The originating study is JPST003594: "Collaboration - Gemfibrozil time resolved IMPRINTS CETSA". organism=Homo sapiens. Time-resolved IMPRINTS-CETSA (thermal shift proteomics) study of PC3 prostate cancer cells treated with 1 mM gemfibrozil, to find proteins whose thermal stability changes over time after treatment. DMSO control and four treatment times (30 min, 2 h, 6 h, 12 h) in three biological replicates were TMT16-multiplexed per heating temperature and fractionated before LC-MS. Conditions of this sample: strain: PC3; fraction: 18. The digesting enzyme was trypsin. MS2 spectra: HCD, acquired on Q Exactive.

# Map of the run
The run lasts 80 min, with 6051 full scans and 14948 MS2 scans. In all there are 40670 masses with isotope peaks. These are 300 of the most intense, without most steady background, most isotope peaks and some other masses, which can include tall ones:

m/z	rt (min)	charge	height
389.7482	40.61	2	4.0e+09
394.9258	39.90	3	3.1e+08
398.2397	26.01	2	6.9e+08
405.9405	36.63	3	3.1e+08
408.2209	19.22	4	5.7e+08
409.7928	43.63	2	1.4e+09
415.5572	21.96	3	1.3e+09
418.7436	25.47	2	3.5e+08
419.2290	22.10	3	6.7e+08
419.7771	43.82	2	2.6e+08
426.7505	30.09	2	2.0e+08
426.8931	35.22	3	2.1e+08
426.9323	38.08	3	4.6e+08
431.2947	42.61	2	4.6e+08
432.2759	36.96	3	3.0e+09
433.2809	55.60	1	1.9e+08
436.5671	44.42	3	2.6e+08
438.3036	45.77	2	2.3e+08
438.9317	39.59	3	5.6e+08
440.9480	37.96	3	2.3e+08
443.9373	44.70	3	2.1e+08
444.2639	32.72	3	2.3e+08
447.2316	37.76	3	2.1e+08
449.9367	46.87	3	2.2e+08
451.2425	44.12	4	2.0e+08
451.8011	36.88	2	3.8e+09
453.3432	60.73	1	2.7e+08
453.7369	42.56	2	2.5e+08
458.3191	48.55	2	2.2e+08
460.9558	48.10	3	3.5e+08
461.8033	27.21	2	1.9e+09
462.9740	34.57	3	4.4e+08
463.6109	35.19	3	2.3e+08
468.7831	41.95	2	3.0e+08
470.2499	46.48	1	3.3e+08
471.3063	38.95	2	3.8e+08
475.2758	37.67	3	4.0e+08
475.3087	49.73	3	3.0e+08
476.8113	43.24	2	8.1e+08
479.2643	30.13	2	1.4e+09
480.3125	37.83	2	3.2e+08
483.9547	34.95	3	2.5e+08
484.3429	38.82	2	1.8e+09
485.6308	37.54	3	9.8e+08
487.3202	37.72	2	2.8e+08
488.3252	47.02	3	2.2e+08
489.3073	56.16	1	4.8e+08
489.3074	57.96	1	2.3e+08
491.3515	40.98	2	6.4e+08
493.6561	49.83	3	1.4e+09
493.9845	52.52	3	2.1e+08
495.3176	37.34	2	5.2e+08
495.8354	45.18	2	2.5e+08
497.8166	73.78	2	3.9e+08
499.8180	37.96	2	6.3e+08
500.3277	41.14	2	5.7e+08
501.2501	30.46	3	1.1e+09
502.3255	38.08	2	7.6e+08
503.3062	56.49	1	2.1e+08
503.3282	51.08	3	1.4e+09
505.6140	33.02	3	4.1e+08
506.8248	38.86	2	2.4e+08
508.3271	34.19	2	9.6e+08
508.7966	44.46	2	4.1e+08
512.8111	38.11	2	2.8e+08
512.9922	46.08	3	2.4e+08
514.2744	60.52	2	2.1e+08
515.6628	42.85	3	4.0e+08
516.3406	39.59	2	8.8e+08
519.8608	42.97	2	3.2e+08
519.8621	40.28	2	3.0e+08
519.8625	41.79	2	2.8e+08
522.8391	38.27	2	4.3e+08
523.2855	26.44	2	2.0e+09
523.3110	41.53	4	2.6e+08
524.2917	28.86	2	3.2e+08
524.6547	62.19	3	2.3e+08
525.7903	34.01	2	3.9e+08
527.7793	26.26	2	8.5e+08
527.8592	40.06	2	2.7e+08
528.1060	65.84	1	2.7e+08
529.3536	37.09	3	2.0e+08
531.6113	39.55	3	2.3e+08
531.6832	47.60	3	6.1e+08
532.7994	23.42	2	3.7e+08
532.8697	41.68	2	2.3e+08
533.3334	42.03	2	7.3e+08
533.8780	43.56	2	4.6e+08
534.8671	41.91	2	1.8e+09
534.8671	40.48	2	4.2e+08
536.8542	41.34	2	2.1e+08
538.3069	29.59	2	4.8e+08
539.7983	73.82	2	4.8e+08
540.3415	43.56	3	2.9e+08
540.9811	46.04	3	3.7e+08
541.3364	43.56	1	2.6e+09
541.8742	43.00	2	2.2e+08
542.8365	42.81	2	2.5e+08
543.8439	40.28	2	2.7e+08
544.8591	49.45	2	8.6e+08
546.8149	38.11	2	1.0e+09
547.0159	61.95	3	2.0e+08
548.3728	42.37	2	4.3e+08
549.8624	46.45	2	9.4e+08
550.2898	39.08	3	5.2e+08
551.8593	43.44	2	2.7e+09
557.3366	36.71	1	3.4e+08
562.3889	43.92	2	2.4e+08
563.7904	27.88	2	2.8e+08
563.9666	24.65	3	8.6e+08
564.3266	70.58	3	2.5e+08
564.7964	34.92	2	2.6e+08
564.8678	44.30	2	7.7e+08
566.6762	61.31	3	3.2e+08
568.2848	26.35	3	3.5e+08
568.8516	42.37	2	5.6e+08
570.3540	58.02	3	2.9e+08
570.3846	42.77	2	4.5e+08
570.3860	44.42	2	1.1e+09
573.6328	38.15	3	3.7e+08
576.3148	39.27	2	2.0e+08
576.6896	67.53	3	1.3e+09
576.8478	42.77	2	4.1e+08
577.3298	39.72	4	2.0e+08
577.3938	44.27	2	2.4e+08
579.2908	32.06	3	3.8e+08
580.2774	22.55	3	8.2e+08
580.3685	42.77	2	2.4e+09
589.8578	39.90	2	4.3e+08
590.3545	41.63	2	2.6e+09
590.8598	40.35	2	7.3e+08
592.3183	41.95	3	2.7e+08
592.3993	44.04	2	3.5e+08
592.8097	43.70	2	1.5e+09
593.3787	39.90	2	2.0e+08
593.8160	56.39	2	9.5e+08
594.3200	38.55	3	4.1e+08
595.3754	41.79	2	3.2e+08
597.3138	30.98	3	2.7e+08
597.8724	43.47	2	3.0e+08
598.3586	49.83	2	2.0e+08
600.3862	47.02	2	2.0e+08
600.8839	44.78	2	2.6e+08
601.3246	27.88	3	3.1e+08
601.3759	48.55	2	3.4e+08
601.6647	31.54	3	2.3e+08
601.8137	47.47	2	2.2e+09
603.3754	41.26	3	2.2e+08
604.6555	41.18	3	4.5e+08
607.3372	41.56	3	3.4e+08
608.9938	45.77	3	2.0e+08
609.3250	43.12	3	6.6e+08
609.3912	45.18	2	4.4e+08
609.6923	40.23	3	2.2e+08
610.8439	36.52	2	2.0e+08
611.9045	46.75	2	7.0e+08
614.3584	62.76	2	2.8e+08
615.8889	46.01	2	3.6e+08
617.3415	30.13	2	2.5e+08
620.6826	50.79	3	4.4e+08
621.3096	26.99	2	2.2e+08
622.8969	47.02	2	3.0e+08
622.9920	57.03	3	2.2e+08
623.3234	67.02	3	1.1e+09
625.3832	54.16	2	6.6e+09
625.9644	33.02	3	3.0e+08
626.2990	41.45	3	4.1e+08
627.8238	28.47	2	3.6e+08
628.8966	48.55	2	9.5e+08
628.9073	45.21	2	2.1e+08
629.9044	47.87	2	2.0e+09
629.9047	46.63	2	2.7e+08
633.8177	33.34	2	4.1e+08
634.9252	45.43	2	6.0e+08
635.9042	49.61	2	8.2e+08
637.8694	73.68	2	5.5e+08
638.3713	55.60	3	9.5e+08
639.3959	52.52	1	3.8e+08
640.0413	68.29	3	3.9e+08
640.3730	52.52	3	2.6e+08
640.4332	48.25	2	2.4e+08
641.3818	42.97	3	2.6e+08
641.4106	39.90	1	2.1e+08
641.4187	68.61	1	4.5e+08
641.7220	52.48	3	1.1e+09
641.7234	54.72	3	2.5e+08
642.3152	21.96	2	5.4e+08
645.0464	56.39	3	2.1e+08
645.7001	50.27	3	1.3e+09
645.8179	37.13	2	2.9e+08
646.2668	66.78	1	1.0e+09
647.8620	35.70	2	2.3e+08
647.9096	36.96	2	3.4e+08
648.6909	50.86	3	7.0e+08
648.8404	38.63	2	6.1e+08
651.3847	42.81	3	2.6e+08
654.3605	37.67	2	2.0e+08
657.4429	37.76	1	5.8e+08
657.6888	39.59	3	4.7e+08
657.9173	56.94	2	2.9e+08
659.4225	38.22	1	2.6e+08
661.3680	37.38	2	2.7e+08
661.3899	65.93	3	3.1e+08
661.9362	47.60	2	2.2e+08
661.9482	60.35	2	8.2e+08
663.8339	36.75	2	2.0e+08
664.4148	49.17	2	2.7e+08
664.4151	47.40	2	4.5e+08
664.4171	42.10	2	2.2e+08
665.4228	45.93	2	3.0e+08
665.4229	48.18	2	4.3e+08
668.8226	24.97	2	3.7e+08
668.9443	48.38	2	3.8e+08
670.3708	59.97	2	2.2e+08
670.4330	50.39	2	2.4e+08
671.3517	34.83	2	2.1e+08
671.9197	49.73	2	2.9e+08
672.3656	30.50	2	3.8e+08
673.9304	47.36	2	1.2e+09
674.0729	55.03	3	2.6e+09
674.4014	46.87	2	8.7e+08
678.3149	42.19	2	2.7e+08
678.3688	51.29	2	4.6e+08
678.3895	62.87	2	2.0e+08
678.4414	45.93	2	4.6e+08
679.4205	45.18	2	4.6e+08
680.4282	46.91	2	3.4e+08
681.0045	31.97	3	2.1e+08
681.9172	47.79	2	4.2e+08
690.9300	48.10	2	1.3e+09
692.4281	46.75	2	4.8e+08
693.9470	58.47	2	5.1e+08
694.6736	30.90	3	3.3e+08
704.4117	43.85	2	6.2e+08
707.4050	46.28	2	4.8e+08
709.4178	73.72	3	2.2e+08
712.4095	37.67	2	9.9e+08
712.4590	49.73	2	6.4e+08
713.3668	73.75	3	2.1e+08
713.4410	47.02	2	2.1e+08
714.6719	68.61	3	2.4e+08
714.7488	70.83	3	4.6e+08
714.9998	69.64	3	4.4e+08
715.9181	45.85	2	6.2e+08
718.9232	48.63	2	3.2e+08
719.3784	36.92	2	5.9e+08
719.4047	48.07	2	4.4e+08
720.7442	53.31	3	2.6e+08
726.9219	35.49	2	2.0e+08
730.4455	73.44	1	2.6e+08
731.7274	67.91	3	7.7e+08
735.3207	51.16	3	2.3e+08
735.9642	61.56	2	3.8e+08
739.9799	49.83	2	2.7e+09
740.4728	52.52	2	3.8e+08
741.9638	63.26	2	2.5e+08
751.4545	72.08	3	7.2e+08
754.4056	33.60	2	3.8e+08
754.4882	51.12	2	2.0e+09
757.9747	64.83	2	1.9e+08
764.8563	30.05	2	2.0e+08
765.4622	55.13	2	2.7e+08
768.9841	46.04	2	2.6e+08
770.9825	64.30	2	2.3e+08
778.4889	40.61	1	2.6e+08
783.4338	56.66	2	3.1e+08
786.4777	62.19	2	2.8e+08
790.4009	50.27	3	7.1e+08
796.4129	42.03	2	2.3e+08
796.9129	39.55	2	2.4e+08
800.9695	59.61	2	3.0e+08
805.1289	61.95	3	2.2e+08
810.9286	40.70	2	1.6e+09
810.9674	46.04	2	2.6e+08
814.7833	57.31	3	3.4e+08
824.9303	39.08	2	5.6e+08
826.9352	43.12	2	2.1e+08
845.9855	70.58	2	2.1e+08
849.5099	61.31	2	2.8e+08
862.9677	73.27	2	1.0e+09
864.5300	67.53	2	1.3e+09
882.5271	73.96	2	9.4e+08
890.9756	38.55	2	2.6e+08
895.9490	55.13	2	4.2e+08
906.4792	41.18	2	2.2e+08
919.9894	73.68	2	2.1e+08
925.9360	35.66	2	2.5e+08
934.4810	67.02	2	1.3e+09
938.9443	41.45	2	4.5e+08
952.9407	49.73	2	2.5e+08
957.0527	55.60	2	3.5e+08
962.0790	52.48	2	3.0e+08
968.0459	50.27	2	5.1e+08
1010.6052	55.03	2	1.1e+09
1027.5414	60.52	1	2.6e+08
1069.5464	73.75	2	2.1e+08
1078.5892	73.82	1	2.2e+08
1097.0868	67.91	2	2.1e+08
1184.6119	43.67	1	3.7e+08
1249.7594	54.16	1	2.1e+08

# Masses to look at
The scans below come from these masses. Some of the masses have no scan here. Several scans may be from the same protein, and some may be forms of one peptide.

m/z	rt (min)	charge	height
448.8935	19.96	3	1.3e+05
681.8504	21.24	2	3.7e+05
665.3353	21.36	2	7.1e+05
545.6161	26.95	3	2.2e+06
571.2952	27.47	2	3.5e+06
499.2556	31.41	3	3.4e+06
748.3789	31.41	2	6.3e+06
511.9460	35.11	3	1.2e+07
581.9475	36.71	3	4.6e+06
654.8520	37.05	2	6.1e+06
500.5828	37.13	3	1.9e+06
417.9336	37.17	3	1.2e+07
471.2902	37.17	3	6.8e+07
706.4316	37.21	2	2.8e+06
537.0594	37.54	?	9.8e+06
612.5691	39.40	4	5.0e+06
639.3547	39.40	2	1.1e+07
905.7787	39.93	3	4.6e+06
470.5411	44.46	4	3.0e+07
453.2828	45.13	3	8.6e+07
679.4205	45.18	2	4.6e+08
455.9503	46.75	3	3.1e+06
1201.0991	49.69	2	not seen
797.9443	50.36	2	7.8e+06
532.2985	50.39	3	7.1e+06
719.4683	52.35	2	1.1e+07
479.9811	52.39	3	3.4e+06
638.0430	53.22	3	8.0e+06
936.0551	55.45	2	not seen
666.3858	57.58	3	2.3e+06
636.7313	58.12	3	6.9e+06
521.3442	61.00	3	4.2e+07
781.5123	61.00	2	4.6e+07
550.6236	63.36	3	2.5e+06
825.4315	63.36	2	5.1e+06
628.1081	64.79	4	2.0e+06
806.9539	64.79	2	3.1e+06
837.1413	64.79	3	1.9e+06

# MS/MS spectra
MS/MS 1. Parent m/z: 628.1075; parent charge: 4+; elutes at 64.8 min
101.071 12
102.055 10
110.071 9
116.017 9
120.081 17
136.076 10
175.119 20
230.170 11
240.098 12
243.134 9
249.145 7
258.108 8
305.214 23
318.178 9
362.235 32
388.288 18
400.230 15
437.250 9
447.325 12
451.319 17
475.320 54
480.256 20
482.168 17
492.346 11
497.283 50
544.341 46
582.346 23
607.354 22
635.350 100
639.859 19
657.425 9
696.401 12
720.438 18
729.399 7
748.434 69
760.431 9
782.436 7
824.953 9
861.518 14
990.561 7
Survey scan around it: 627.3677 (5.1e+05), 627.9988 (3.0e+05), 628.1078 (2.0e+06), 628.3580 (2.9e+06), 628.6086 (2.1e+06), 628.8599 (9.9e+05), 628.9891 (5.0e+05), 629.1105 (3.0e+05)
Peak labels: b3 (635.350), b4 (748.434), b2 (475.320), y4 (497.283), b1 (362.235), y7++ (582.346), whole tag (305.214), a3 (607.354), y1 (175.119), y4-NH3 (480.256), y8++ (639.859), a4 (720.438), immonium F (120.081), y3 (400.230), b5 (861.518), immonium Q (101.071), y9++ (696.401), a2 (447.325), int EQ-H2O (240.098), immonium E (102.055), y11++ (824.953), y10++ (760.431), int LE (243.134), int EQ (258.108), y4++ (249.145), int DSFK(tmtpro) (782.436), b6 (990.561)
Peptide candidates:
1. (tmtpro)-GLC(cam)LLEQIDSFK(tmtpro)PPQR, 99%

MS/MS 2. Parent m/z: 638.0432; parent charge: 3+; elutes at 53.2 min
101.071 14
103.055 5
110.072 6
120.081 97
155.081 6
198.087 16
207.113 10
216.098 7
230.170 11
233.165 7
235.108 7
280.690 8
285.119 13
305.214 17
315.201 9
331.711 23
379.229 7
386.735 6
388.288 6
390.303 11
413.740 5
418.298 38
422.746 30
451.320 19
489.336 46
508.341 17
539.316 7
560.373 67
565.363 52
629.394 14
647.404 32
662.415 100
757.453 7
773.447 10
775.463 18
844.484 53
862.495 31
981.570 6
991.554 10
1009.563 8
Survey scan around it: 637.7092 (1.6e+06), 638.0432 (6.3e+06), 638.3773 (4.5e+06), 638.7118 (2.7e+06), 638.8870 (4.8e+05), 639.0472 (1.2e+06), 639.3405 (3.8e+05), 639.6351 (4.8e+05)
Peak labels: y4 (662.415), immonium F (120.081), b3 (560.373), b6-H2O (844.484), y3 (565.363), b2 (489.336), b1 (418.298), b4 (647.404), b6 (862.495), y4++ (331.711), y1 (451.320), b5 (775.463), y2 (508.341), whole tag (305.214), int SQ-H2O (198.087), immonium Q (101.071), b4-H2O (629.394), a1 (390.303), y5-NH3 (773.447), int SF-CO (207.113), b7-H2O (991.554), b7 (1009.563), int SF (235.108), b5-H2O (757.453), int SQ (216.098), a7 (981.570), int PG (155.081)
Peptide candidates:
1. (tmtpro)-IAASQSFLQPGGK(tmtpro), 99%

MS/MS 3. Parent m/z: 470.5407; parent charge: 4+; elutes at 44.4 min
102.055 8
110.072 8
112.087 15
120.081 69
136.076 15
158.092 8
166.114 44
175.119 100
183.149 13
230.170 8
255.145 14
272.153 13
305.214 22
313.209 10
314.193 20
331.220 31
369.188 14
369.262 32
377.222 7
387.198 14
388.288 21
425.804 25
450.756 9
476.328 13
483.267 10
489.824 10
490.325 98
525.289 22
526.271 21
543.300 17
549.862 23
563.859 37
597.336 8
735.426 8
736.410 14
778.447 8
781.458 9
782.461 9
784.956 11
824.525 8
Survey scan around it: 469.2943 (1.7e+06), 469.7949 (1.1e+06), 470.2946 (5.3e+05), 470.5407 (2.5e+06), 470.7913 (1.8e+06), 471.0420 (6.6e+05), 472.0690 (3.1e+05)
Peak labels: y1 (175.119), b3++ (490.325), immonium F (120.081), y2++ (166.114), b4++ (563.859), b1++ (369.262), y2 (331.220), b2++ (425.804), y4-H2O (525.289), whole tag (305.214), y4-NH3 (526.271), y2-NH3 (314.193), y4 (543.300), immonium R-NH3 (112.087), int PDR (369.188), y6-NH3 (736.410), y4++ (272.153), y2-H2O (313.209), y7++ (450.756), y1-NH3 (158.092), y6-H2O (735.426), immonium E (102.055), y6++ (377.222)
Peptide candidates:
1. (tmtpro)-K(tmtpro)IEFPLPDRR, 99%

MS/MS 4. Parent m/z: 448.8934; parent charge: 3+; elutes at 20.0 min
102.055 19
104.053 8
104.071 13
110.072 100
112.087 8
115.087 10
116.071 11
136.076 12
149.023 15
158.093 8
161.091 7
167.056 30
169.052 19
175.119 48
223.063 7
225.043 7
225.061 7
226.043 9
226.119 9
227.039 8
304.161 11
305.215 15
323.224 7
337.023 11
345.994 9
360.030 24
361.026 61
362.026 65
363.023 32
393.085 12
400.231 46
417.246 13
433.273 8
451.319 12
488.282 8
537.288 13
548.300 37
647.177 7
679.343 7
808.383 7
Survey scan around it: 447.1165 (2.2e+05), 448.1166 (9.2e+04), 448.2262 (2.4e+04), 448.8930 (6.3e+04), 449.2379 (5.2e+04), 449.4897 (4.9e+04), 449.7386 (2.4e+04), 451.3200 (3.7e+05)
Peak labels: immonium H (110.072), y1 (175.119), y3 (400.231), b2 (548.300), immonium E (102.055), whole tag (305.215), y4 (537.288), y1-NH3 (158.093), immonium M (104.053), b1 (433.273), immonium R-NH3 (112.087), b4 (808.383), b3 (679.343)
Peptide candidates:
1. (tmtpro)-QDMEHPQR, 99%

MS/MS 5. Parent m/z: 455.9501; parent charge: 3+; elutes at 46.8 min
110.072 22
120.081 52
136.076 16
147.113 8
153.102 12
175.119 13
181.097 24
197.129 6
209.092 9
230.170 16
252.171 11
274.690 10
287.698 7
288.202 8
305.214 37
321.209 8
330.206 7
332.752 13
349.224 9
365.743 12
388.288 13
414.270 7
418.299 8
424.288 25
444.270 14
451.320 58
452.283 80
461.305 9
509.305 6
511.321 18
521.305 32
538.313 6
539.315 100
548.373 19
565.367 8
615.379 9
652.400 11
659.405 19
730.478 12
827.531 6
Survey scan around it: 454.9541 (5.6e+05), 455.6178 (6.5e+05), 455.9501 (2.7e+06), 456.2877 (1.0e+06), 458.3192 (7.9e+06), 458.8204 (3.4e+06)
Peak labels: b2 (539.315), b1 (452.283), y1 (451.320), immonium F (120.081), whole tag (305.214), b2-H2O (521.305), a1 (424.288), int T(-h2o)P (181.097), y2 (548.373), a2 (511.321), int T(-h2o)P-CO (153.102), y4++ (365.743), y4 (730.478), y2++ (274.690), y5++ (414.270), y5 (827.531), int PV (197.129)
Peptide candidates:
1. (tmtpro)-FSPVT(-h2o)PK(tmtpro), 85%

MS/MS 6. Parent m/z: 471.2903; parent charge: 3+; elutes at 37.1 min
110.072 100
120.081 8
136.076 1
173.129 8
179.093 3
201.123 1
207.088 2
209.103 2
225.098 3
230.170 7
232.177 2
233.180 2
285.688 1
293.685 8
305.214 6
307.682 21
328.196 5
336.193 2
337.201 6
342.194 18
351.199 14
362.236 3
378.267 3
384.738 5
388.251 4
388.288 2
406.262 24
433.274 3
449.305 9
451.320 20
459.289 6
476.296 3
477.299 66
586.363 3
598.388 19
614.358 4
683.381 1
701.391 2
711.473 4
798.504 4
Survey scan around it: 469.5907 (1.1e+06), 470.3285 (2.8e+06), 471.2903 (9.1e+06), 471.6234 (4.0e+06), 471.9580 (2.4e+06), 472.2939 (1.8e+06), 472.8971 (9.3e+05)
Peak labels: immonium H (110.072), b2 (477.299), b1 (406.262), b3++ (307.682), y1 (451.320), y2 (598.388), b4-H2O++ (342.194), b4++ (351.199), a2 (449.305), immonium F (120.081), int SL-CO (173.129), whole tag (305.214), b2-H2O (459.289), y4 (798.504), y3 (711.473), b3 (614.358), int HS (225.098), a3 (586.363), a1 (378.267), int AH (209.103), b4 (701.391), int HS-H2O (207.088), int SL (201.123), b4-H2O (683.381)
Peptide candidates:
1. (tmtpro)-TAHSLFK(tmtpro), 99%

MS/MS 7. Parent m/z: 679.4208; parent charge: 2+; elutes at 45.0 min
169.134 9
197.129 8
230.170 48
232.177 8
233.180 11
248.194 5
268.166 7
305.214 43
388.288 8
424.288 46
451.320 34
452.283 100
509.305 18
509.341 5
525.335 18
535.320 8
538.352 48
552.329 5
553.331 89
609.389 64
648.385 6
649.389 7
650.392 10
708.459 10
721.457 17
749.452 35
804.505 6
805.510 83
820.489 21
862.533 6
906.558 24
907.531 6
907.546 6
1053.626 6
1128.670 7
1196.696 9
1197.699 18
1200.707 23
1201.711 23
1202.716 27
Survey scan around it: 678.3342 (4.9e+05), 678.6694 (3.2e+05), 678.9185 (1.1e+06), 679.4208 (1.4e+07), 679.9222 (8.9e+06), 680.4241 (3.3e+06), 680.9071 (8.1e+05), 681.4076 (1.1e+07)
Peak labels: b1 (452.283), b2 (553.331), y5 (805.510), y3 (609.389), y2 (538.352), a1 (424.288), whole tag (305.214), b4 (749.452), y1 (451.320), y6 (906.558), b5 (820.489), a2 (525.335), a4 (721.457), y4 (708.459), int PV-CO (169.134), b2-H2O (535.320), int PV (197.129), int PVA (268.166)
Peptide candidates:
1. (tmtpro)-FTPVASK(tmtpro), 99%

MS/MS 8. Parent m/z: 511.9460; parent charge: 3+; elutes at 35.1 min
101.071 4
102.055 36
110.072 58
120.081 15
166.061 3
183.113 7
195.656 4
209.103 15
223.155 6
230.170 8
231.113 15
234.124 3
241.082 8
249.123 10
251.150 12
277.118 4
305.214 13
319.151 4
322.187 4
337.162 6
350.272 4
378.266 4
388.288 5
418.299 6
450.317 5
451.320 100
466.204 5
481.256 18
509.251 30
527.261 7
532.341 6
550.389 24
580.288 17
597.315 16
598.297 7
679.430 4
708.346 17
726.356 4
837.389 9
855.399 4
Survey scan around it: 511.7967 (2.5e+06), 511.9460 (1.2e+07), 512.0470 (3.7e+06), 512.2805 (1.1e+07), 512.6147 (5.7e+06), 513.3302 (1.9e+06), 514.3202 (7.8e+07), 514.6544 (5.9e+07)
Peak labels: y1 (451.320), immonium H (110.072), a1 (102.055), b4-H2O (509.251), y2 (550.389), b6-H2O (708.346), b5-H2O (580.288), int HA (209.103), immonium F (120.081), whole tag (305.214), int LH (251.150), a2 (249.123), b7-H2O (837.389), b5 (598.297), b4 (527.261), int HAQ (337.162), int LH-CO (223.155), int HAQE (466.204), b7 (855.399), b6 (726.356), int LHA (322.187), immonium Q (101.071), b2 (277.118), y3 (679.430)
Peptide candidates:
1. EFLHAQEEVK(tmtpro), 99%

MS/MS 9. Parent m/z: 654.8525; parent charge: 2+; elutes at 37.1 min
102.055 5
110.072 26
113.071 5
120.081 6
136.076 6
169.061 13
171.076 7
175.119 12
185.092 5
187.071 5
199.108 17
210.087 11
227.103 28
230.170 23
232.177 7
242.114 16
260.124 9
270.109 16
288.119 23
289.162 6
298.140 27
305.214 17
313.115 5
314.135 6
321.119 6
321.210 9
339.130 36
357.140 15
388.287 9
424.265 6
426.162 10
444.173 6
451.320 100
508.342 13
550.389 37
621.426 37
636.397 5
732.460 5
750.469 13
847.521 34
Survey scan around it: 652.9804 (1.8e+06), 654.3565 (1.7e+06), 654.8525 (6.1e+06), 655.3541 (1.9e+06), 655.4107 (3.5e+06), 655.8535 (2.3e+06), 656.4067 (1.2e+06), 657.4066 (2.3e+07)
Peak labels: y1 (451.320), y2 (550.389), y3 (621.426), y5 (847.521), int PE (227.103), int PEA (298.140), b3 (288.119), whole tag (305.214), int PE-CO (199.108), b3-H2O (270.109), b4-H2O (357.140), b2-H2O (169.061), y4 (750.469), a3 (260.124), b5-H2O (444.173), int SPE (314.135), y5++ (424.265), int SP (185.092), a1 (102.055), b2 (187.071), y4-H2O (732.460)
Peptide candidates:
1. (ac)-SGTSSPEAVK(tmtpro), 99%

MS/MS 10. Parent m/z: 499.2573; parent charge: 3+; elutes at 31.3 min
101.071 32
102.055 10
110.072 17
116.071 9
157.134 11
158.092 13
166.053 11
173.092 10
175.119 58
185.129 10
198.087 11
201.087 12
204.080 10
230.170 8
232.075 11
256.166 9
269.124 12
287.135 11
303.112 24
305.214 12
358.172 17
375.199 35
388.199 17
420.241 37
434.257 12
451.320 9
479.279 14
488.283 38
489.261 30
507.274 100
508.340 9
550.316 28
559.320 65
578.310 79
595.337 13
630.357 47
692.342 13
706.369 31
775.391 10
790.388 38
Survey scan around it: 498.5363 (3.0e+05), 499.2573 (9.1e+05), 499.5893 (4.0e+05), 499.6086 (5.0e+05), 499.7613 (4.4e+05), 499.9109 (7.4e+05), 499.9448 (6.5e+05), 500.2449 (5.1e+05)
Peak labels: b2 (507.274), b3 (578.310), y5 (559.320), y1 (175.119), y6 (630.357), y4 (488.283), y7 (790.388), b1 (420.241), y3 (375.199), immonium Q (101.071), b4 (706.369), b2-H2O (489.261), a3 (550.316), int C(cam)AA (303.112), y3-NH3 (358.172), a2 (479.279), y1-NH3 (158.092), whole tag (305.214), int AE (201.087), int AI-CO (157.134), y2-NH3 (287.135), int C(cam)A (232.075), int C(cam)A-CO (204.080), int AE-CO (173.092), int AI (185.129), immonium E (102.055), int AAI (256.166)
Peptide candidates:
1. (tmtpro)-DSAQC(cam)AAIAER, 90%

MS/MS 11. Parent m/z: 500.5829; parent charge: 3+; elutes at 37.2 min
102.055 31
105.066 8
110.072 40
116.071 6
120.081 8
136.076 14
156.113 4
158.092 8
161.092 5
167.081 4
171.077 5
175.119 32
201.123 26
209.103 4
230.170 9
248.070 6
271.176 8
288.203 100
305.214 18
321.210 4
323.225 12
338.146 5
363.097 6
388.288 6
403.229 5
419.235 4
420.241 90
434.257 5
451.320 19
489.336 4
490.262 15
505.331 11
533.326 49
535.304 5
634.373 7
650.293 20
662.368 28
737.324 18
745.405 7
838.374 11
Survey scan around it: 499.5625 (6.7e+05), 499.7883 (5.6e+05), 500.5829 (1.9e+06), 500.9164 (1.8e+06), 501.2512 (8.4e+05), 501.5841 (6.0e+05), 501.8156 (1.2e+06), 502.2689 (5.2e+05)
Peak labels: y2 (288.203), b1 (420.241), b2 (533.326), y1 (175.119), immonium E (102.055), b3 (662.368), y5 (650.293), whole tag (305.214), y6 (737.324), y4 (490.262), y7 (838.374), a2 (505.331), y2-NH3 (271.176), y1-NH3 (158.092), a3 (634.373), b4-H2O (745.405), int C(cam)SD (363.097), int SC(cam) (248.070), y3 (403.229)
Peptide candidates:
1. (tmtpro)-DLETSC(cam)SDIR, 99%

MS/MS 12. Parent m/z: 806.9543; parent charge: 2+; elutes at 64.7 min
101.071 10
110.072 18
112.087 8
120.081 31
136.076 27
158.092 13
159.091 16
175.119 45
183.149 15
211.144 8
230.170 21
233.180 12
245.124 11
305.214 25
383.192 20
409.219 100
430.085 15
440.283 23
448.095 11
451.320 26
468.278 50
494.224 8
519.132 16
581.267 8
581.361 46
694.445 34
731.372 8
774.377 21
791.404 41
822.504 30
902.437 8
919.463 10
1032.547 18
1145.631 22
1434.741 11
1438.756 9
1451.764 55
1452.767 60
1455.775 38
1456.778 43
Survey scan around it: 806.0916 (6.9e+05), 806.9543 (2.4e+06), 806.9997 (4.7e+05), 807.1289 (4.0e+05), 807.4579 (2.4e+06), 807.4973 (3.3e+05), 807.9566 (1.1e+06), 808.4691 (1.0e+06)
Peak labels: y3 (409.219), b1 (468.278), b2 (581.361), y1 (175.119), y7 (791.404), b3 (694.445), immonium F (120.081), b4 (822.504), immonium Y (136.076), whole tag (305.214), a1 (440.283), y10 (1145.631), y7-NH3 (774.377), int PLGD (383.192), y9 (1032.547), int PL-CO (183.149), y1-NH3 (158.092), y2-NH3 (245.124), immonium Q (101.071), y8 (919.463), y8-NH3 (902.437), int PL (211.144), y5 (581.267), immonium R-NH3 (112.087)
Peptide candidates:
1. (tmtpro)-YLLQPLGDFSR, 99%

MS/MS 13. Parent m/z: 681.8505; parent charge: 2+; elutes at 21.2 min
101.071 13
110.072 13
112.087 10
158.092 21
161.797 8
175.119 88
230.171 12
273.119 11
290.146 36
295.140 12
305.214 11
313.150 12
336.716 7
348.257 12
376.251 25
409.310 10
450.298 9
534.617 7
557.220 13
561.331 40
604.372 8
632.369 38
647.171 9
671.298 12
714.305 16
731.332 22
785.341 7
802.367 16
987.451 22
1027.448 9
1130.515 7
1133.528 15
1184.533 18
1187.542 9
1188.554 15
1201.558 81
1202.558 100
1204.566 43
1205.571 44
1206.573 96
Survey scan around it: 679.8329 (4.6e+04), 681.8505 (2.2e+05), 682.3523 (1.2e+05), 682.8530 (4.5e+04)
Peak labels: y1 (175.119), b3 (561.331), b4 (632.369), y2 (290.146), b1 (376.251), y9 (987.451), y6 (731.332), y1-NH3 (158.092), y7 (802.367), y6-NH3 (714.305), immonium Q (101.071), int PSQED (557.220), int PSQ-H2O (295.140), int PSQ (313.150), a1 (348.257), whole tag (305.214), y2-NH3 (273.119), immonium R-NH3 (112.087), a4 (604.372), y7-NH3 (785.341)
Peptide candidates:
1. (tmtpro)-AGQAPSQEDR, 99%

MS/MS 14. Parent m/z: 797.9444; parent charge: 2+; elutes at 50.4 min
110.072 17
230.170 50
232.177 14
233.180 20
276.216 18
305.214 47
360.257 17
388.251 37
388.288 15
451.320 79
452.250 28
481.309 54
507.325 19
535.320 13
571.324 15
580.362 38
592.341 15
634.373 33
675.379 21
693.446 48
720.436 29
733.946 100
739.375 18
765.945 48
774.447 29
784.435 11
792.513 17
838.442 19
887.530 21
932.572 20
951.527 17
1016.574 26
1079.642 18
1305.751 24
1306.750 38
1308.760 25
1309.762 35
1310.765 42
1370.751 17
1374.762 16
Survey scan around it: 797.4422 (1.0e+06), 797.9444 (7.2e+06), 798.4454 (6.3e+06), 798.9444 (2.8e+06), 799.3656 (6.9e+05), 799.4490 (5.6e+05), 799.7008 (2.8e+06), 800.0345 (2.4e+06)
Peak labels: y1 (451.320), parent-CH4SO++ (765.945), y3 (693.446), whole tag (305.214), y2 (580.362), y4-NH3++ (388.251), b1 (452.250), y6-CH4SO (932.572), b5-CH4SO (838.442), b4-CH4SO (739.375), y7-CH4SO (1079.642), b6-CH4SO (951.527), y4 (792.513), b3-CH4SO (592.341), a2 (571.324), b2-CH4SO (535.320)
Peptide candidates:
1. (tmtpro)-M(ox)FGM(ox)VLEK(tmtpro), 99%

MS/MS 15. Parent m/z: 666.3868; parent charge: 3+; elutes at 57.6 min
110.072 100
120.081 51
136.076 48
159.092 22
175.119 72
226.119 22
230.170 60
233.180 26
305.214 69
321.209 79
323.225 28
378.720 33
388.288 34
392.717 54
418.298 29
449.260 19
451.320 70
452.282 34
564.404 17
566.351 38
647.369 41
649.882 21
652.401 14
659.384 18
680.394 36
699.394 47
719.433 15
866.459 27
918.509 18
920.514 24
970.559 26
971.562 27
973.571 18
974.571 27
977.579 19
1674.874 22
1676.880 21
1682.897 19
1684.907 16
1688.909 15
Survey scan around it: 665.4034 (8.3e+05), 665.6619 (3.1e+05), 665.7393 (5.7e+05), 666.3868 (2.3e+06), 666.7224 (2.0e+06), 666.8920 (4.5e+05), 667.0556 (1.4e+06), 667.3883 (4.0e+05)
Peak labels: y1 (175.119), whole tag (305.214), immonium F (120.081), y5 (699.394), y6++ (566.351), b3 (680.394), b1 (452.282), b5 (866.459), immonium W (159.092), b6++ (649.882), y8++ (659.384), a3 (652.401)
Peptide candidates:
1. (tmtpro)-FLDADK(tmtpro)PQWLR, 99%

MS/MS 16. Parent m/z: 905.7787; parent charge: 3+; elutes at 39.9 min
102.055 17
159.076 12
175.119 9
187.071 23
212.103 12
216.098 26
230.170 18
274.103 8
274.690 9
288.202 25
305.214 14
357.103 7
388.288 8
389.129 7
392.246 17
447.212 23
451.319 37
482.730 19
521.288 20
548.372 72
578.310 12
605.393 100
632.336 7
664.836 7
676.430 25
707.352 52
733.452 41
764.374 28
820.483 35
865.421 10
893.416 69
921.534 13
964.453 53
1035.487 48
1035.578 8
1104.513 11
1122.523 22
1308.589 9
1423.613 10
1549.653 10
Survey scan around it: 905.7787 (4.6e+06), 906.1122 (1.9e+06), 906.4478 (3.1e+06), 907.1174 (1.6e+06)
Peak labels: y3 (605.393), y2 (548.372), b6 (893.416), b7 (964.453), b4 (707.352), b8 (1035.487), y5 (733.452), y1 (451.319), y6 (820.483), b5 (764.374), int NT (216.098), y4 (676.430), int EG (187.071), b9 (1122.523), b2 (521.288), b1 (392.246), immonium E (102.055), whole tag (305.214), y7 (921.534), b3 (578.310), int AS (159.076), b9-H2O (1104.513), a6 (865.421), b14-H2O (1549.653), b12 (1423.613), b11 (1308.589), y2++ (274.690), y8 (1035.578), int SAD (274.103), int SADD (389.129)
Peptide candidates:
1. (tmtpro)-SEGEGEAASADDGSLNTSGAGPK(tmtpro), 99%

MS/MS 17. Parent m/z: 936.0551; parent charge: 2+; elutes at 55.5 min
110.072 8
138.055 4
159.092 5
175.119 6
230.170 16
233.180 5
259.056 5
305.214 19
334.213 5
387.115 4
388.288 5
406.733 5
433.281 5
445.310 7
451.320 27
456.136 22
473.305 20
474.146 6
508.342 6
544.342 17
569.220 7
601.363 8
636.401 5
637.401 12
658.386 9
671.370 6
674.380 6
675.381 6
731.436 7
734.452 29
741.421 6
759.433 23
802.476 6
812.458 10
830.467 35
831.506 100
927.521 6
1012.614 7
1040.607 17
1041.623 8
Peak labels: y4 (831.506), b7 (830.467), y3 (734.452), y1 (451.320), b6 (759.433), b2 (473.305), whole tag (305.214), b9 (1040.607), b3 (544.342), y2 (637.401), b7-H2O (812.458), b5 (658.386), b4 (601.363), a2 (445.310), a9 (1012.614), a6 (731.436), b8 (927.521), a7 (802.476), b6-H2O (741.421), immonium W (159.092)
Peptide candidates:
1. (tmtpro)-PAAGGTAPLPPWK(tmtpro), 99%

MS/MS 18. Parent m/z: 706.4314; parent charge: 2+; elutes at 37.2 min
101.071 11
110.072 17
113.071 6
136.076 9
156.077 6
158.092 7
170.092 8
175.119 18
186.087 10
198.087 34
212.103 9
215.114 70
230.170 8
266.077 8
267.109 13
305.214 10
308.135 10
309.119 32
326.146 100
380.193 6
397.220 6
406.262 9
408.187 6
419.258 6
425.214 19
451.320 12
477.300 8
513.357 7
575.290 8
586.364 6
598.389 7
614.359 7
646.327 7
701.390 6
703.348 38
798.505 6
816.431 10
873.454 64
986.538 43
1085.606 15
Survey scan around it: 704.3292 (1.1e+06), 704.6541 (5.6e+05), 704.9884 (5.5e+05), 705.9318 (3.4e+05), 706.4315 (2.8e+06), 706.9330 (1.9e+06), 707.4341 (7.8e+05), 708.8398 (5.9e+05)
The same neutral mass as scan 6, at another charge and at about the same time. Recurring here: scan 6's b1, b2, b3, b4, y1, y2 and y4.
Peak labels: immonium H (110.072), y1 (451.320), whole tag (305.214), b1 (406.262), b2 (477.300), b3 (614.359), y2 (598.389), b4 (701.390), y4 (798.505), a3 (586.364)
Peptide candidates:
1. (tmtpro)-TAHSLFK(tmtpro), 90%

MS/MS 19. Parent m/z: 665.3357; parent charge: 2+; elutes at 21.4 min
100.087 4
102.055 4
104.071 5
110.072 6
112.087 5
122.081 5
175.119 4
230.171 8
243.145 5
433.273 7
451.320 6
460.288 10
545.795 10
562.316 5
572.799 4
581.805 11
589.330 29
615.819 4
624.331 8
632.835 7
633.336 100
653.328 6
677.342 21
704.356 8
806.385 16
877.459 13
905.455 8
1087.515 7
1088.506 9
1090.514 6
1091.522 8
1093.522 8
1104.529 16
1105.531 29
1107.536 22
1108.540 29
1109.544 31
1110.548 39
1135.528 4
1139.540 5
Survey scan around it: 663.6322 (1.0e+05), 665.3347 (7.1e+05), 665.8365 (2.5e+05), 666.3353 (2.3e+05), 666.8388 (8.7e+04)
Peak labels: nothing assigned
Peptide candidates: no reliable match

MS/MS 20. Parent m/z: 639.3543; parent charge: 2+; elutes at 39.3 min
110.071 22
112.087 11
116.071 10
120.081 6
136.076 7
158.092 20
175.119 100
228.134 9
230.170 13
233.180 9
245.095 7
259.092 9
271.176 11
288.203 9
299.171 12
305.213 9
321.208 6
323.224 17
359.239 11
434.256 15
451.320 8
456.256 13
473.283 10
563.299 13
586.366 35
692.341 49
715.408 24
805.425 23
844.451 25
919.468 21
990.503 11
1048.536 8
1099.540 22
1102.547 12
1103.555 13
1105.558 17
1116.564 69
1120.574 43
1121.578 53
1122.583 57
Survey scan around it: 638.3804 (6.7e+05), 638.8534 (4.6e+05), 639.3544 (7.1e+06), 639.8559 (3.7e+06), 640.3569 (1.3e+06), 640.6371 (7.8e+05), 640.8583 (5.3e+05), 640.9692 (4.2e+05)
Peak labels: y1 (175.119), b3 (692.341), y5 (586.366), y7 (844.451), y6 (715.408), b4 (805.425), b5 (919.468), y1-NH3 (158.092), b1 (434.256), y4-NH3 (456.256), b2 (563.299), int LNA (299.171), b6 (990.503), immonium R-NH3 (112.087), y3 (359.239), y2-NH3 (271.176), y4 (473.283), whole tag (305.213), int LN (228.134), int EE (259.092), y2 (288.203)
Peptide candidates:
1. (tmtpro)-EEELNAIR, 99%

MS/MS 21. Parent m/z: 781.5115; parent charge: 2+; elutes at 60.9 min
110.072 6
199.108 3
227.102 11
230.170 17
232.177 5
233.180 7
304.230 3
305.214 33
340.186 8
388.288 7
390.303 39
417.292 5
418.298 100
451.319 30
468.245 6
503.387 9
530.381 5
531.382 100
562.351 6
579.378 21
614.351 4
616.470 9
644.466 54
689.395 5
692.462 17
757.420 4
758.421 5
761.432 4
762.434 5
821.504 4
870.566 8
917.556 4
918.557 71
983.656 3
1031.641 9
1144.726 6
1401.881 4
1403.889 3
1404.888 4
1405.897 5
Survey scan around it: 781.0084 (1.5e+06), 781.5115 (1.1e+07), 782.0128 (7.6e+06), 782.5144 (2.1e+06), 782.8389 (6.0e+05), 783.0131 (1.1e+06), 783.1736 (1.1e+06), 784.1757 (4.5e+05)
Peak labels: b1 (418.298), b2 (531.382), y5 (918.557), b3 (644.466), a1 (390.303), whole tag (305.214), y1 (451.319), y2 (579.378), y3 (692.462), int PE (227.102), a3 (616.470), y6 (1031.641), a2 (503.387), int IPE (340.186), b5 (870.566), y2-NH3 (562.351), int PEIQ (468.245), y7 (1144.726), y4 (821.504), int PE-CO (199.108)
Peptide candidates:
1. (tmtpro)-IIIPEIQK(tmtpro), 99%

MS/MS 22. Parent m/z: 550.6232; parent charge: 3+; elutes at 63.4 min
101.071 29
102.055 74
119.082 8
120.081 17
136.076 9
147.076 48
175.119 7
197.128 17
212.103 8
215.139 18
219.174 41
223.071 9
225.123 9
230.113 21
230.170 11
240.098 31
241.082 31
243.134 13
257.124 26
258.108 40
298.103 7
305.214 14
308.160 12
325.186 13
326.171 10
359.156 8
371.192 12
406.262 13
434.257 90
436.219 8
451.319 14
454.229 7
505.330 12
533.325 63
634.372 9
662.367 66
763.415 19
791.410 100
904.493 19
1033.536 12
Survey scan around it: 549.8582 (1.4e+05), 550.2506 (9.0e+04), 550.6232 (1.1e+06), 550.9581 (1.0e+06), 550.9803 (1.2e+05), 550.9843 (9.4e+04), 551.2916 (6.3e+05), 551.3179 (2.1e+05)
Peak labels: b4 (791.410), b1 (434.257), immonium E (102.055), b3 (662.367), b2 (533.325), y1 (147.076), y2-NH3 (258.108), immonium Q (101.071), y2-H2O (257.124), int TQ (230.113), a4 (763.415), b5 (904.493), int LT (215.139), int LT-H2O (197.128), whole tag (305.214), int EL (243.134), a1 (406.262), b6 (1033.536), a2 (505.330), int LEQ (371.192), int EL-H2O (225.123), a3 (634.372), int TQ-H2O (212.103), y3-NH3 (359.156)
Peptide candidates:
1. (tmtpro)-EVEELEQLTQQ, 99%

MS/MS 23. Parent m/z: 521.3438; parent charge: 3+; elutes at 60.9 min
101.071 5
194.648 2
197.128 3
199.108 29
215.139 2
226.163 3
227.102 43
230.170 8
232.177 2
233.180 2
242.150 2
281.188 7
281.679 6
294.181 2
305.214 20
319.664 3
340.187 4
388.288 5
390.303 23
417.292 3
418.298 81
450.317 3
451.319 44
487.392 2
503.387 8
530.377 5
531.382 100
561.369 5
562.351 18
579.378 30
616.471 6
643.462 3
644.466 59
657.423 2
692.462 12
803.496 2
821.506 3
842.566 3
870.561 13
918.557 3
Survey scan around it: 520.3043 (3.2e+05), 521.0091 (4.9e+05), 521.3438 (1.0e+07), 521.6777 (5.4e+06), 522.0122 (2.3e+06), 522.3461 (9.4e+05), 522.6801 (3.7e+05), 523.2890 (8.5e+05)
Same neutral mass as scan 21, in a different charge state and at about the same time. Recurring here: that scan's b2, b3, b5, y1, y2, y3, y4 and y5.
Peak labels: b2 (531.382), b1 (418.298), b3 (644.466), y1 (451.319), int PE (227.102), y2 (579.378), int PE-CO (199.108), a1 (390.303), whole tag (305.214), y2-NH3 (562.351), b5 (870.561), y3 (692.462), a2 (503.387), y2-NH3++ (281.679), a3 (616.471), y2-H2O (561.369), immonium Q (101.071), int IPE (340.187), a5 (842.566), y4 (821.506), y1++ (226.163), y5 (918.557), y4-H2O (803.496), int IQ (242.150)
Peptide candidates:
1. (tmtpro)-IIIPEIQK(tmtpro), 99%

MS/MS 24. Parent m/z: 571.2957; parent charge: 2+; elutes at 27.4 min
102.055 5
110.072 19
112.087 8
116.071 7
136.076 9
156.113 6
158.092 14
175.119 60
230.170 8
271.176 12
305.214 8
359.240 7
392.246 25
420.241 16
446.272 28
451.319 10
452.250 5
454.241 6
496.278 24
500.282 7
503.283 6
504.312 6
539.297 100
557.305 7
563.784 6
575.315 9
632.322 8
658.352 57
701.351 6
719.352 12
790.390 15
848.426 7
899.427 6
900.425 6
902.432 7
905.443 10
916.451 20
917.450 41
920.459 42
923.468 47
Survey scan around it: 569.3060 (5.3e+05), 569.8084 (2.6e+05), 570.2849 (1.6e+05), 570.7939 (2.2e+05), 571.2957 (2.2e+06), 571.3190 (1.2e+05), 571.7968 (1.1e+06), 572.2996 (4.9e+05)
Peak labels: parent-CH4SO++ (539.297), y1 (175.119), y6-CH4SO (658.352), y4 (446.272), a1 (392.246), b1 (420.241), b5-CH4SO (790.390), y1-NH3 (158.092), y2-NH3 (271.176), b4-CH4SO (719.352), y5 (575.315), b3-CH4SO (632.322), immonium R-NH3 (112.087), whole tag (305.214), y3 (359.240), y5-H2O (557.305), immonium E (102.055)
Peptide candidates:
1. (tmtpro)-DM(ox)ESALR, 99%

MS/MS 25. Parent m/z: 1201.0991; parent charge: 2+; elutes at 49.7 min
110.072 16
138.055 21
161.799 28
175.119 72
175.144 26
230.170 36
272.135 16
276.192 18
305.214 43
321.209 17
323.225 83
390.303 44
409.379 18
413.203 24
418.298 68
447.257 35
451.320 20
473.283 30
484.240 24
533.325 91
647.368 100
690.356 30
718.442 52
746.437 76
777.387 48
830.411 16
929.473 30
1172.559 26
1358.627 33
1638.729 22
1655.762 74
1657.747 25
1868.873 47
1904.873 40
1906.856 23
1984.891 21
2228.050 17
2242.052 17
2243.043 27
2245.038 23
Peak labels: b3 (647.368), b2 (533.325), b4 (746.437), y15 (1655.762), y1 (175.119), b1 (418.298), a4 (718.442), y17 (1868.873), a1 (390.303), whole tag (305.214), y12 (1358.627), y4 (473.283), y8 (929.473), y10 (1172.559), y15-NH3 (1638.729), y2-NH3 (272.135), y7 (830.411)
Peptide candidates:
1. (tmtpro)-IN(deam)NVPAEGENEVNNELANR, 99%

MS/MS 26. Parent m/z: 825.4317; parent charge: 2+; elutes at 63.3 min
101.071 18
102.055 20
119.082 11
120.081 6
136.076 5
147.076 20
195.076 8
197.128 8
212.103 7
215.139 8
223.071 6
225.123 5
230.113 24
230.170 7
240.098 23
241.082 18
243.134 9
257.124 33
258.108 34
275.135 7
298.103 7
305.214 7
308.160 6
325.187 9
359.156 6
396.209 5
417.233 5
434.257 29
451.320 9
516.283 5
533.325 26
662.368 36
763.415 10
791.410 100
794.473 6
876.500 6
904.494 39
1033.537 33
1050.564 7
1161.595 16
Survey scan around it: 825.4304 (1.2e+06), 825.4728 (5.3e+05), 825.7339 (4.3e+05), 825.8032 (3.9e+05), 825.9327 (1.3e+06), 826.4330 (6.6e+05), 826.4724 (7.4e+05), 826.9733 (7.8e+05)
Same neutral mass as scan 22, in a different charge state and at about the same time. Shared peaks include scan 22's b1, b2, b3, b4, b5, b6 and y1.
Peak labels: b4 (791.410), b5 (904.494), b3 (662.368), y2-NH3 (258.108), b6 (1033.537), y2-H2O (257.124), b1 (434.257), b2 (533.325), int TQ (230.113), y1 (147.076), immonium E (102.055), immonium Q (101.071), b7 (1161.595), a4 (763.415), int EL (243.134), int LT-H2O (197.128), int LT (215.139), y2 (275.135), int TQ-H2O (212.103), whole tag (305.214), a5 (876.500), y3-NH3 (359.156), int EL-H2O (225.123)
Peptide candidates:
1. (tmtpro)-EVEELEQLTQQ, 99%

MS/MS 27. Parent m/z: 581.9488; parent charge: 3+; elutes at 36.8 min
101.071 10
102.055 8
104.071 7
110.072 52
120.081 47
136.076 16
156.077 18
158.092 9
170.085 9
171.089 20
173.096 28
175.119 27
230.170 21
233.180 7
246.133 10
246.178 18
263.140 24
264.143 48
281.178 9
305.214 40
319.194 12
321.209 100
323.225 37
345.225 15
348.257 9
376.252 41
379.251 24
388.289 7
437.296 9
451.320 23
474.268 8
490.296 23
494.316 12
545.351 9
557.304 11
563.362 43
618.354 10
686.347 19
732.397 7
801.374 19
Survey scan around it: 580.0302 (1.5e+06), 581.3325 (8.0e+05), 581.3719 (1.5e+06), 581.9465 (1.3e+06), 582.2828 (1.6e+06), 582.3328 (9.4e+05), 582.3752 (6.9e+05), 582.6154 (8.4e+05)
Peak labels: immonium F (120.081), b1 (376.252), whole tag (305.214), y1 (175.119), b2 (490.296), y7-CH4SO (801.374), y6-CH4SO (686.347), y3 (345.225), y5-CH4SO (557.304), b3 (618.354), immonium Q (101.071), a1 (348.257), y1-NH3 (158.092), immonium E (102.055), y4 (474.268), b4 (732.397)
Peptide candidates:
1. (tmtpro)-ANQNFDEM(ox)EGIR, 99%

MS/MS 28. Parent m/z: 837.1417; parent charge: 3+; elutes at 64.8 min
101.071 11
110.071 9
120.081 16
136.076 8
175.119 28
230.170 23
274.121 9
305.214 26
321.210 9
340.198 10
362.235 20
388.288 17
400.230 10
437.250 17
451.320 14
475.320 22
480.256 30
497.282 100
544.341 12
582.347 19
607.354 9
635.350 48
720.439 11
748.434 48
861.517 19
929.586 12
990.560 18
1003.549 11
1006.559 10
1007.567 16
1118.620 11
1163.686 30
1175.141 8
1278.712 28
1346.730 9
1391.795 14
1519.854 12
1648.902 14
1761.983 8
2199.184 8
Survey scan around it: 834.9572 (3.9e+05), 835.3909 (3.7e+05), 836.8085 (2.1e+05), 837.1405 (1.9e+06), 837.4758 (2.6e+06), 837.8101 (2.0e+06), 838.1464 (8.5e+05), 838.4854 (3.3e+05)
The same neutral mass as scan 1, at another charge and at about the same time. The peaks in common include scan 1's b3, b4, b5, b6, y1, y3, y4 and y7++.
Peak labels: y4 (497.282), b3 (635.350), b4 (748.434), y4-NH3 (480.256), y7 (1163.686), y8 (1278.712), y1 (175.119), whole tag (305.214), b2 (475.320), b1 (362.235), b5 (861.517), y7++ (582.347), b6 (990.560), immonium F (120.081), y9 (1391.795), y11 (1648.902), y5 (929.586), y10 (1519.854), b7 (1118.620), a4 (720.439), immonium Q (101.071), y3 (400.230), b9 (1346.730), int LC(cam) (274.121), a3 (607.354), y12 (1761.983)
Peptide candidates:
1. (tmtpro)-GLC(cam)LLEQIDSFK(tmtpro)PPQR, 99%

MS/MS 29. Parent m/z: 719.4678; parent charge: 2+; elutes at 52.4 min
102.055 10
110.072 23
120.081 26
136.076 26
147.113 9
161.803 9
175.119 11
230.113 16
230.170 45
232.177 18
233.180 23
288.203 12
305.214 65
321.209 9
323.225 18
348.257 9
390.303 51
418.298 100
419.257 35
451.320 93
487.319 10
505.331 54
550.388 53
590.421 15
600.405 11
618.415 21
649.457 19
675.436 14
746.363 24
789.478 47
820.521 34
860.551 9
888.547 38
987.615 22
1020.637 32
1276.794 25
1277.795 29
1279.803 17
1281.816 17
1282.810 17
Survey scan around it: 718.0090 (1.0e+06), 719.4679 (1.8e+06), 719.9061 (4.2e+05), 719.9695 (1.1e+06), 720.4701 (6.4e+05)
Peak labels: b1 (418.298), y1 (451.320), whole tag (305.214), b2 (505.331), y2 (550.388), a1 (390.303), b5 (789.478), b6 (888.547), y5 (820.521), y7 (1020.637), b7 (987.615), b3 (618.415), y3 (649.457), a3 (590.421), b4 (675.436), b3-H2O (600.405), b2-H2O (487.319), a6 (860.551)
Peptide candidates:
1. (tmtpro)-ISIGNVVK(tmtpro), 99%

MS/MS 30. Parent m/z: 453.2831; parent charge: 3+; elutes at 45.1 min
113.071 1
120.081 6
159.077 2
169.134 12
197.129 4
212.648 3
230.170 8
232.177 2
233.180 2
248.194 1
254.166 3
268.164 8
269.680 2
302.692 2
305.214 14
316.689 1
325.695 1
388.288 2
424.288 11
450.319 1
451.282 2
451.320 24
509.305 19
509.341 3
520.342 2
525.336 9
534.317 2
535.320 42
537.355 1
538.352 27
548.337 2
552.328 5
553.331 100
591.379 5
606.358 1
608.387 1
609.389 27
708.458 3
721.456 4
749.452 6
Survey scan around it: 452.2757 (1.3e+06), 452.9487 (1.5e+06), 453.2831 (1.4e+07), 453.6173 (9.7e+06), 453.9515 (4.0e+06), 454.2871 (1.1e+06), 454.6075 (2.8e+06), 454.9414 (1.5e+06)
The same neutral mass as scan 7, in a different charge state and at about the same time. Shared peaks include that scan's b2, b4, y1, y2, y3 and y4.
Peak labels: b2 (553.331), b2-H2O (535.320), y2 (538.352), y3 (609.389), y1 (451.320), whole tag (305.214), int PV-CO (169.134), a1 (424.288), a2 (525.336), int PVA (268.164), b4 (749.452), immonium F (120.081), y3-H2O (591.379), int PV (197.129), a4 (721.456), y4 (708.458), y2++ (269.680), int AS (159.077), y2-H2O (520.342)
Peptide candidates:
1. (tmtpro)-FTPVASK(tmtpro), 99%

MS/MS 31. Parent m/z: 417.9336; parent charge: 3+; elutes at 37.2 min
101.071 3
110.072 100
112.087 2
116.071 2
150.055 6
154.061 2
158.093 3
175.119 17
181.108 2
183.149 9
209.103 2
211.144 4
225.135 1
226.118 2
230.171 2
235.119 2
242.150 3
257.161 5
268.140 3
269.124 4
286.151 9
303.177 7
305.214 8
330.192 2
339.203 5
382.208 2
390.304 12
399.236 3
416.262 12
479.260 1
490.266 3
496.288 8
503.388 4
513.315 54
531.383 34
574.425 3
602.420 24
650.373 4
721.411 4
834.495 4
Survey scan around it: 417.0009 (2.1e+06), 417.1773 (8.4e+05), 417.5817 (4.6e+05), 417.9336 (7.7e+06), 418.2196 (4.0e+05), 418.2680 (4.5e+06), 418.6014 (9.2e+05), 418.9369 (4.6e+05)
Peak labels: immonium H (110.072), y4 (513.315), b2 (531.383), b3 (602.420), y1 (175.119), y3 (416.262), a1 (390.304), y2-NH3 (286.151), int PL-CO (183.149), whole tag (305.214), y4-NH3 (496.288), y2 (303.177), int PLQ (339.203), y4++ (257.161), int PL (211.144), y5 (650.373), y7 (834.495), y6 (721.411), a2 (503.388), a3 (574.425), int LQ (242.150), immonium Q (101.071), y1-NH3 (158.093), y3-NH3 (399.236), int HP (235.119), int AH (209.103), immonium R-NH3 (112.087), int AH-CO (181.108)
Peptide candidates:
1. (tmtpro)-LLAHPLQR, 99%

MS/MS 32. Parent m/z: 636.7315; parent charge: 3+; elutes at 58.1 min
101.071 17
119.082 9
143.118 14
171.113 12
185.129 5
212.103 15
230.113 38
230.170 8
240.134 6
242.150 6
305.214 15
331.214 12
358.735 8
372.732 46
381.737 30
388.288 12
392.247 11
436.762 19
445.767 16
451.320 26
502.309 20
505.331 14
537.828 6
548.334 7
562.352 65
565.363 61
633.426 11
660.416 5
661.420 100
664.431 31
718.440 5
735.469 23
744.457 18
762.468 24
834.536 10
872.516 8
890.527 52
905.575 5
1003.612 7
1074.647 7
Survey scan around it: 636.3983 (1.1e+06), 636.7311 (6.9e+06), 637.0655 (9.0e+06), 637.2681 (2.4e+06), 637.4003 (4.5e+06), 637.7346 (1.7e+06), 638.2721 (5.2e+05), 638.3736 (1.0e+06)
Peak labels: b4 (661.420), b3 (562.352), y2 (565.363), b6 (890.527), int TQ (230.113), y3 (664.431), y1 (451.320), b5 (762.468), y4 (735.469), b5-H2O (744.457), immonium Q (101.071), whole tag (305.214), int TQ-H2O (212.103), int LG-CO (143.118), b2 (505.331), int LG (171.113), a4 (633.426), b1 (392.247), y5 (834.536), b6-H2O (872.516), b7 (1003.612), b8 (1074.647), y2-NH3 (548.334), int QL (242.150), y4-NH3 (718.440), int LA (185.129), y6 (905.575)
Peptide candidates:
1. (tmtpro)-SLGVTQLAVAVNK(tmtpro), 99%

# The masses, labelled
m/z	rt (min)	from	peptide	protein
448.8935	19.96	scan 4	(tmtpro)-QDMEHPQR	ZYX
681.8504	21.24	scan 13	(tmtpro)-AGQAPSQEDR	TLN1
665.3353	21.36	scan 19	not assigned	-
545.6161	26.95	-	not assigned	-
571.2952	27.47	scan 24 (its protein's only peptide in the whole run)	(tmtpro)-DM(ox)ESALR	CASP4 (rests on one peptide)
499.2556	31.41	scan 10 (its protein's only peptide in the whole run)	(tmtpro)-DSAQC(cam)AAIAER	NUDCD1 (rests on one peptide)
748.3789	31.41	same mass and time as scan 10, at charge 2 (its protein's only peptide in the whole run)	(tmtpro)-DSAQC(cam)AAIAER	NUDCD1 (rests on one peptide)
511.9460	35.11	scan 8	EFLHAQEEVK(tmtpro)	PSMC4
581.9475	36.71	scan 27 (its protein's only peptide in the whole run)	(tmtpro)-ANQNFDEM(ox)EGIR	KIDINS220 (rests on one peptide)
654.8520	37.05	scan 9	(ac)-SGTSSPEAVK(tmtpro)	MON2
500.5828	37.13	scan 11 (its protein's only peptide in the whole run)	(tmtpro)-DLETSC(cam)SDIR	DCTN1 (rests on one peptide)
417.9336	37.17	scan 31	(tmtpro)-LLAHPLQR	BABAM1
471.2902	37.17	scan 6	(tmtpro)-TAHSLFK(tmtpro)	CSE1L
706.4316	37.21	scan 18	(tmtpro)-TAHSLFK(tmtpro)	CSE1L
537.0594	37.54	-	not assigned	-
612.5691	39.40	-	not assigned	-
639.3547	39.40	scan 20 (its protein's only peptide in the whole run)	(tmtpro)-EEELNAIR	KTN1 (rests on one peptide)
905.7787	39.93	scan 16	(tmtpro)-SEGEGEAASADDGSLNTSGAGPK(tmtpro)	BABAM1
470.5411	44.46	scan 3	(tmtpro)-K(tmtpro)IEFPLPDRR	PSMC4
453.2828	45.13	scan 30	(tmtpro)-FTPVASK(tmtpro)	ZYX
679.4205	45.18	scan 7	(tmtpro)-FTPVASK(tmtpro)	ZYX
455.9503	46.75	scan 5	(tmtpro)-FSPVT(-h2o)PK(tmtpro)	ZYX
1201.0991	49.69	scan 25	(tmtpro)-IN(deam)NVPAEGENEVNNELANR	CYRIB
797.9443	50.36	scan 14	(tmtpro)-M(ox)FGM(ox)VLEK(tmtpro)	CSE1L
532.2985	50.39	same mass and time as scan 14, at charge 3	(tmtpro)-M(ox)FGM(ox)VLEK(tmtpro)	CSE1L
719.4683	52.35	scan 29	(tmtpro)-ISIGNVVK(tmtpro)	TLN1
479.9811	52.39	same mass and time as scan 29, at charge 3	(tmtpro)-ISIGNVVK(tmtpro)	TLN1
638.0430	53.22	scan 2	(tmtpro)-IAASQSFLQPGGK(tmtpro)	TLN1
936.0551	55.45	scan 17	(tmtpro)-PAAGGTAPLPPWK(tmtpro)	ZYX
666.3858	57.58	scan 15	(tmtpro)-FLDADK(tmtpro)PQWLR	MON2
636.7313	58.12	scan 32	(tmtpro)-SLGVTQLAVAVNK(tmtpro)	HBS1L
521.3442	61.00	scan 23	(tmtpro)-IIIPEIQK(tmtpro)	CSE1L
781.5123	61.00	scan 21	(tmtpro)-IIIPEIQK(tmtpro)	CSE1L
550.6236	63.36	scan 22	(tmtpro)-EVEELEQLTQQ	ZYX
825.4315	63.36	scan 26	(tmtpro)-EVEELEQLTQQ	ZYX
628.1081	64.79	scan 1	(tmtpro)-GLC(cam)LLEQIDSFK(tmtpro)PPQR	HBS1L
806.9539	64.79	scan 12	(tmtpro)-YLLQPLGDFSR	MON2
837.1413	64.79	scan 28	(tmtpro)-GLC(cam)LLEQIDSFK(tmtpro)PPQR	HBS1L

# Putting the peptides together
- Scans 1, 28 and 32: 2 peptides of HBS1-like protein (HBS1L, Q9Y450). These scans cover residues 395-407 and 467-482 of its 684 residues.
- Scans 2, 13 and 29: 3 peptides of Talin-1 (TLN1, Q9Y490). These scans cover residues 8-15, 987-999 and 1289-1298 of its 2541 residues.
- Scans 3 and 8: 2 peptides of 26S proteasome regulatory subunit 6B (PSMC4, P43686). These scans cover residues 71-80 and 330-339 of its 418 residues.
- Scans 4, 5, 7, 17, 22, 26 and 30: 5 peptides of Zyxin (ZYX, Q15942). These scans cover residues 189-201, 266-279, 355-365 and 368-375 of its 572 residues.
- Scans 6, 14, 18, 21 and 23: 3 peptides of Exportin-2 (CSE1L, P55060). These scans cover residues 152-158 and 817-832 of its 971 residues.
- Scans 9, 12 and 15: 3 peptides of Protein MON2 homolog (MON2, Q7Z3U7). These scans cover residues 2-11, 342-352 and 1131-1141 of its 1717 residues.
- Scans 16 and 31: 2 peptides of BRISC and BRCA1-A complex member 1 (BABAM1, Q9NWV8). These scans cover residues 49-71 and 298-305 of its 329 residues.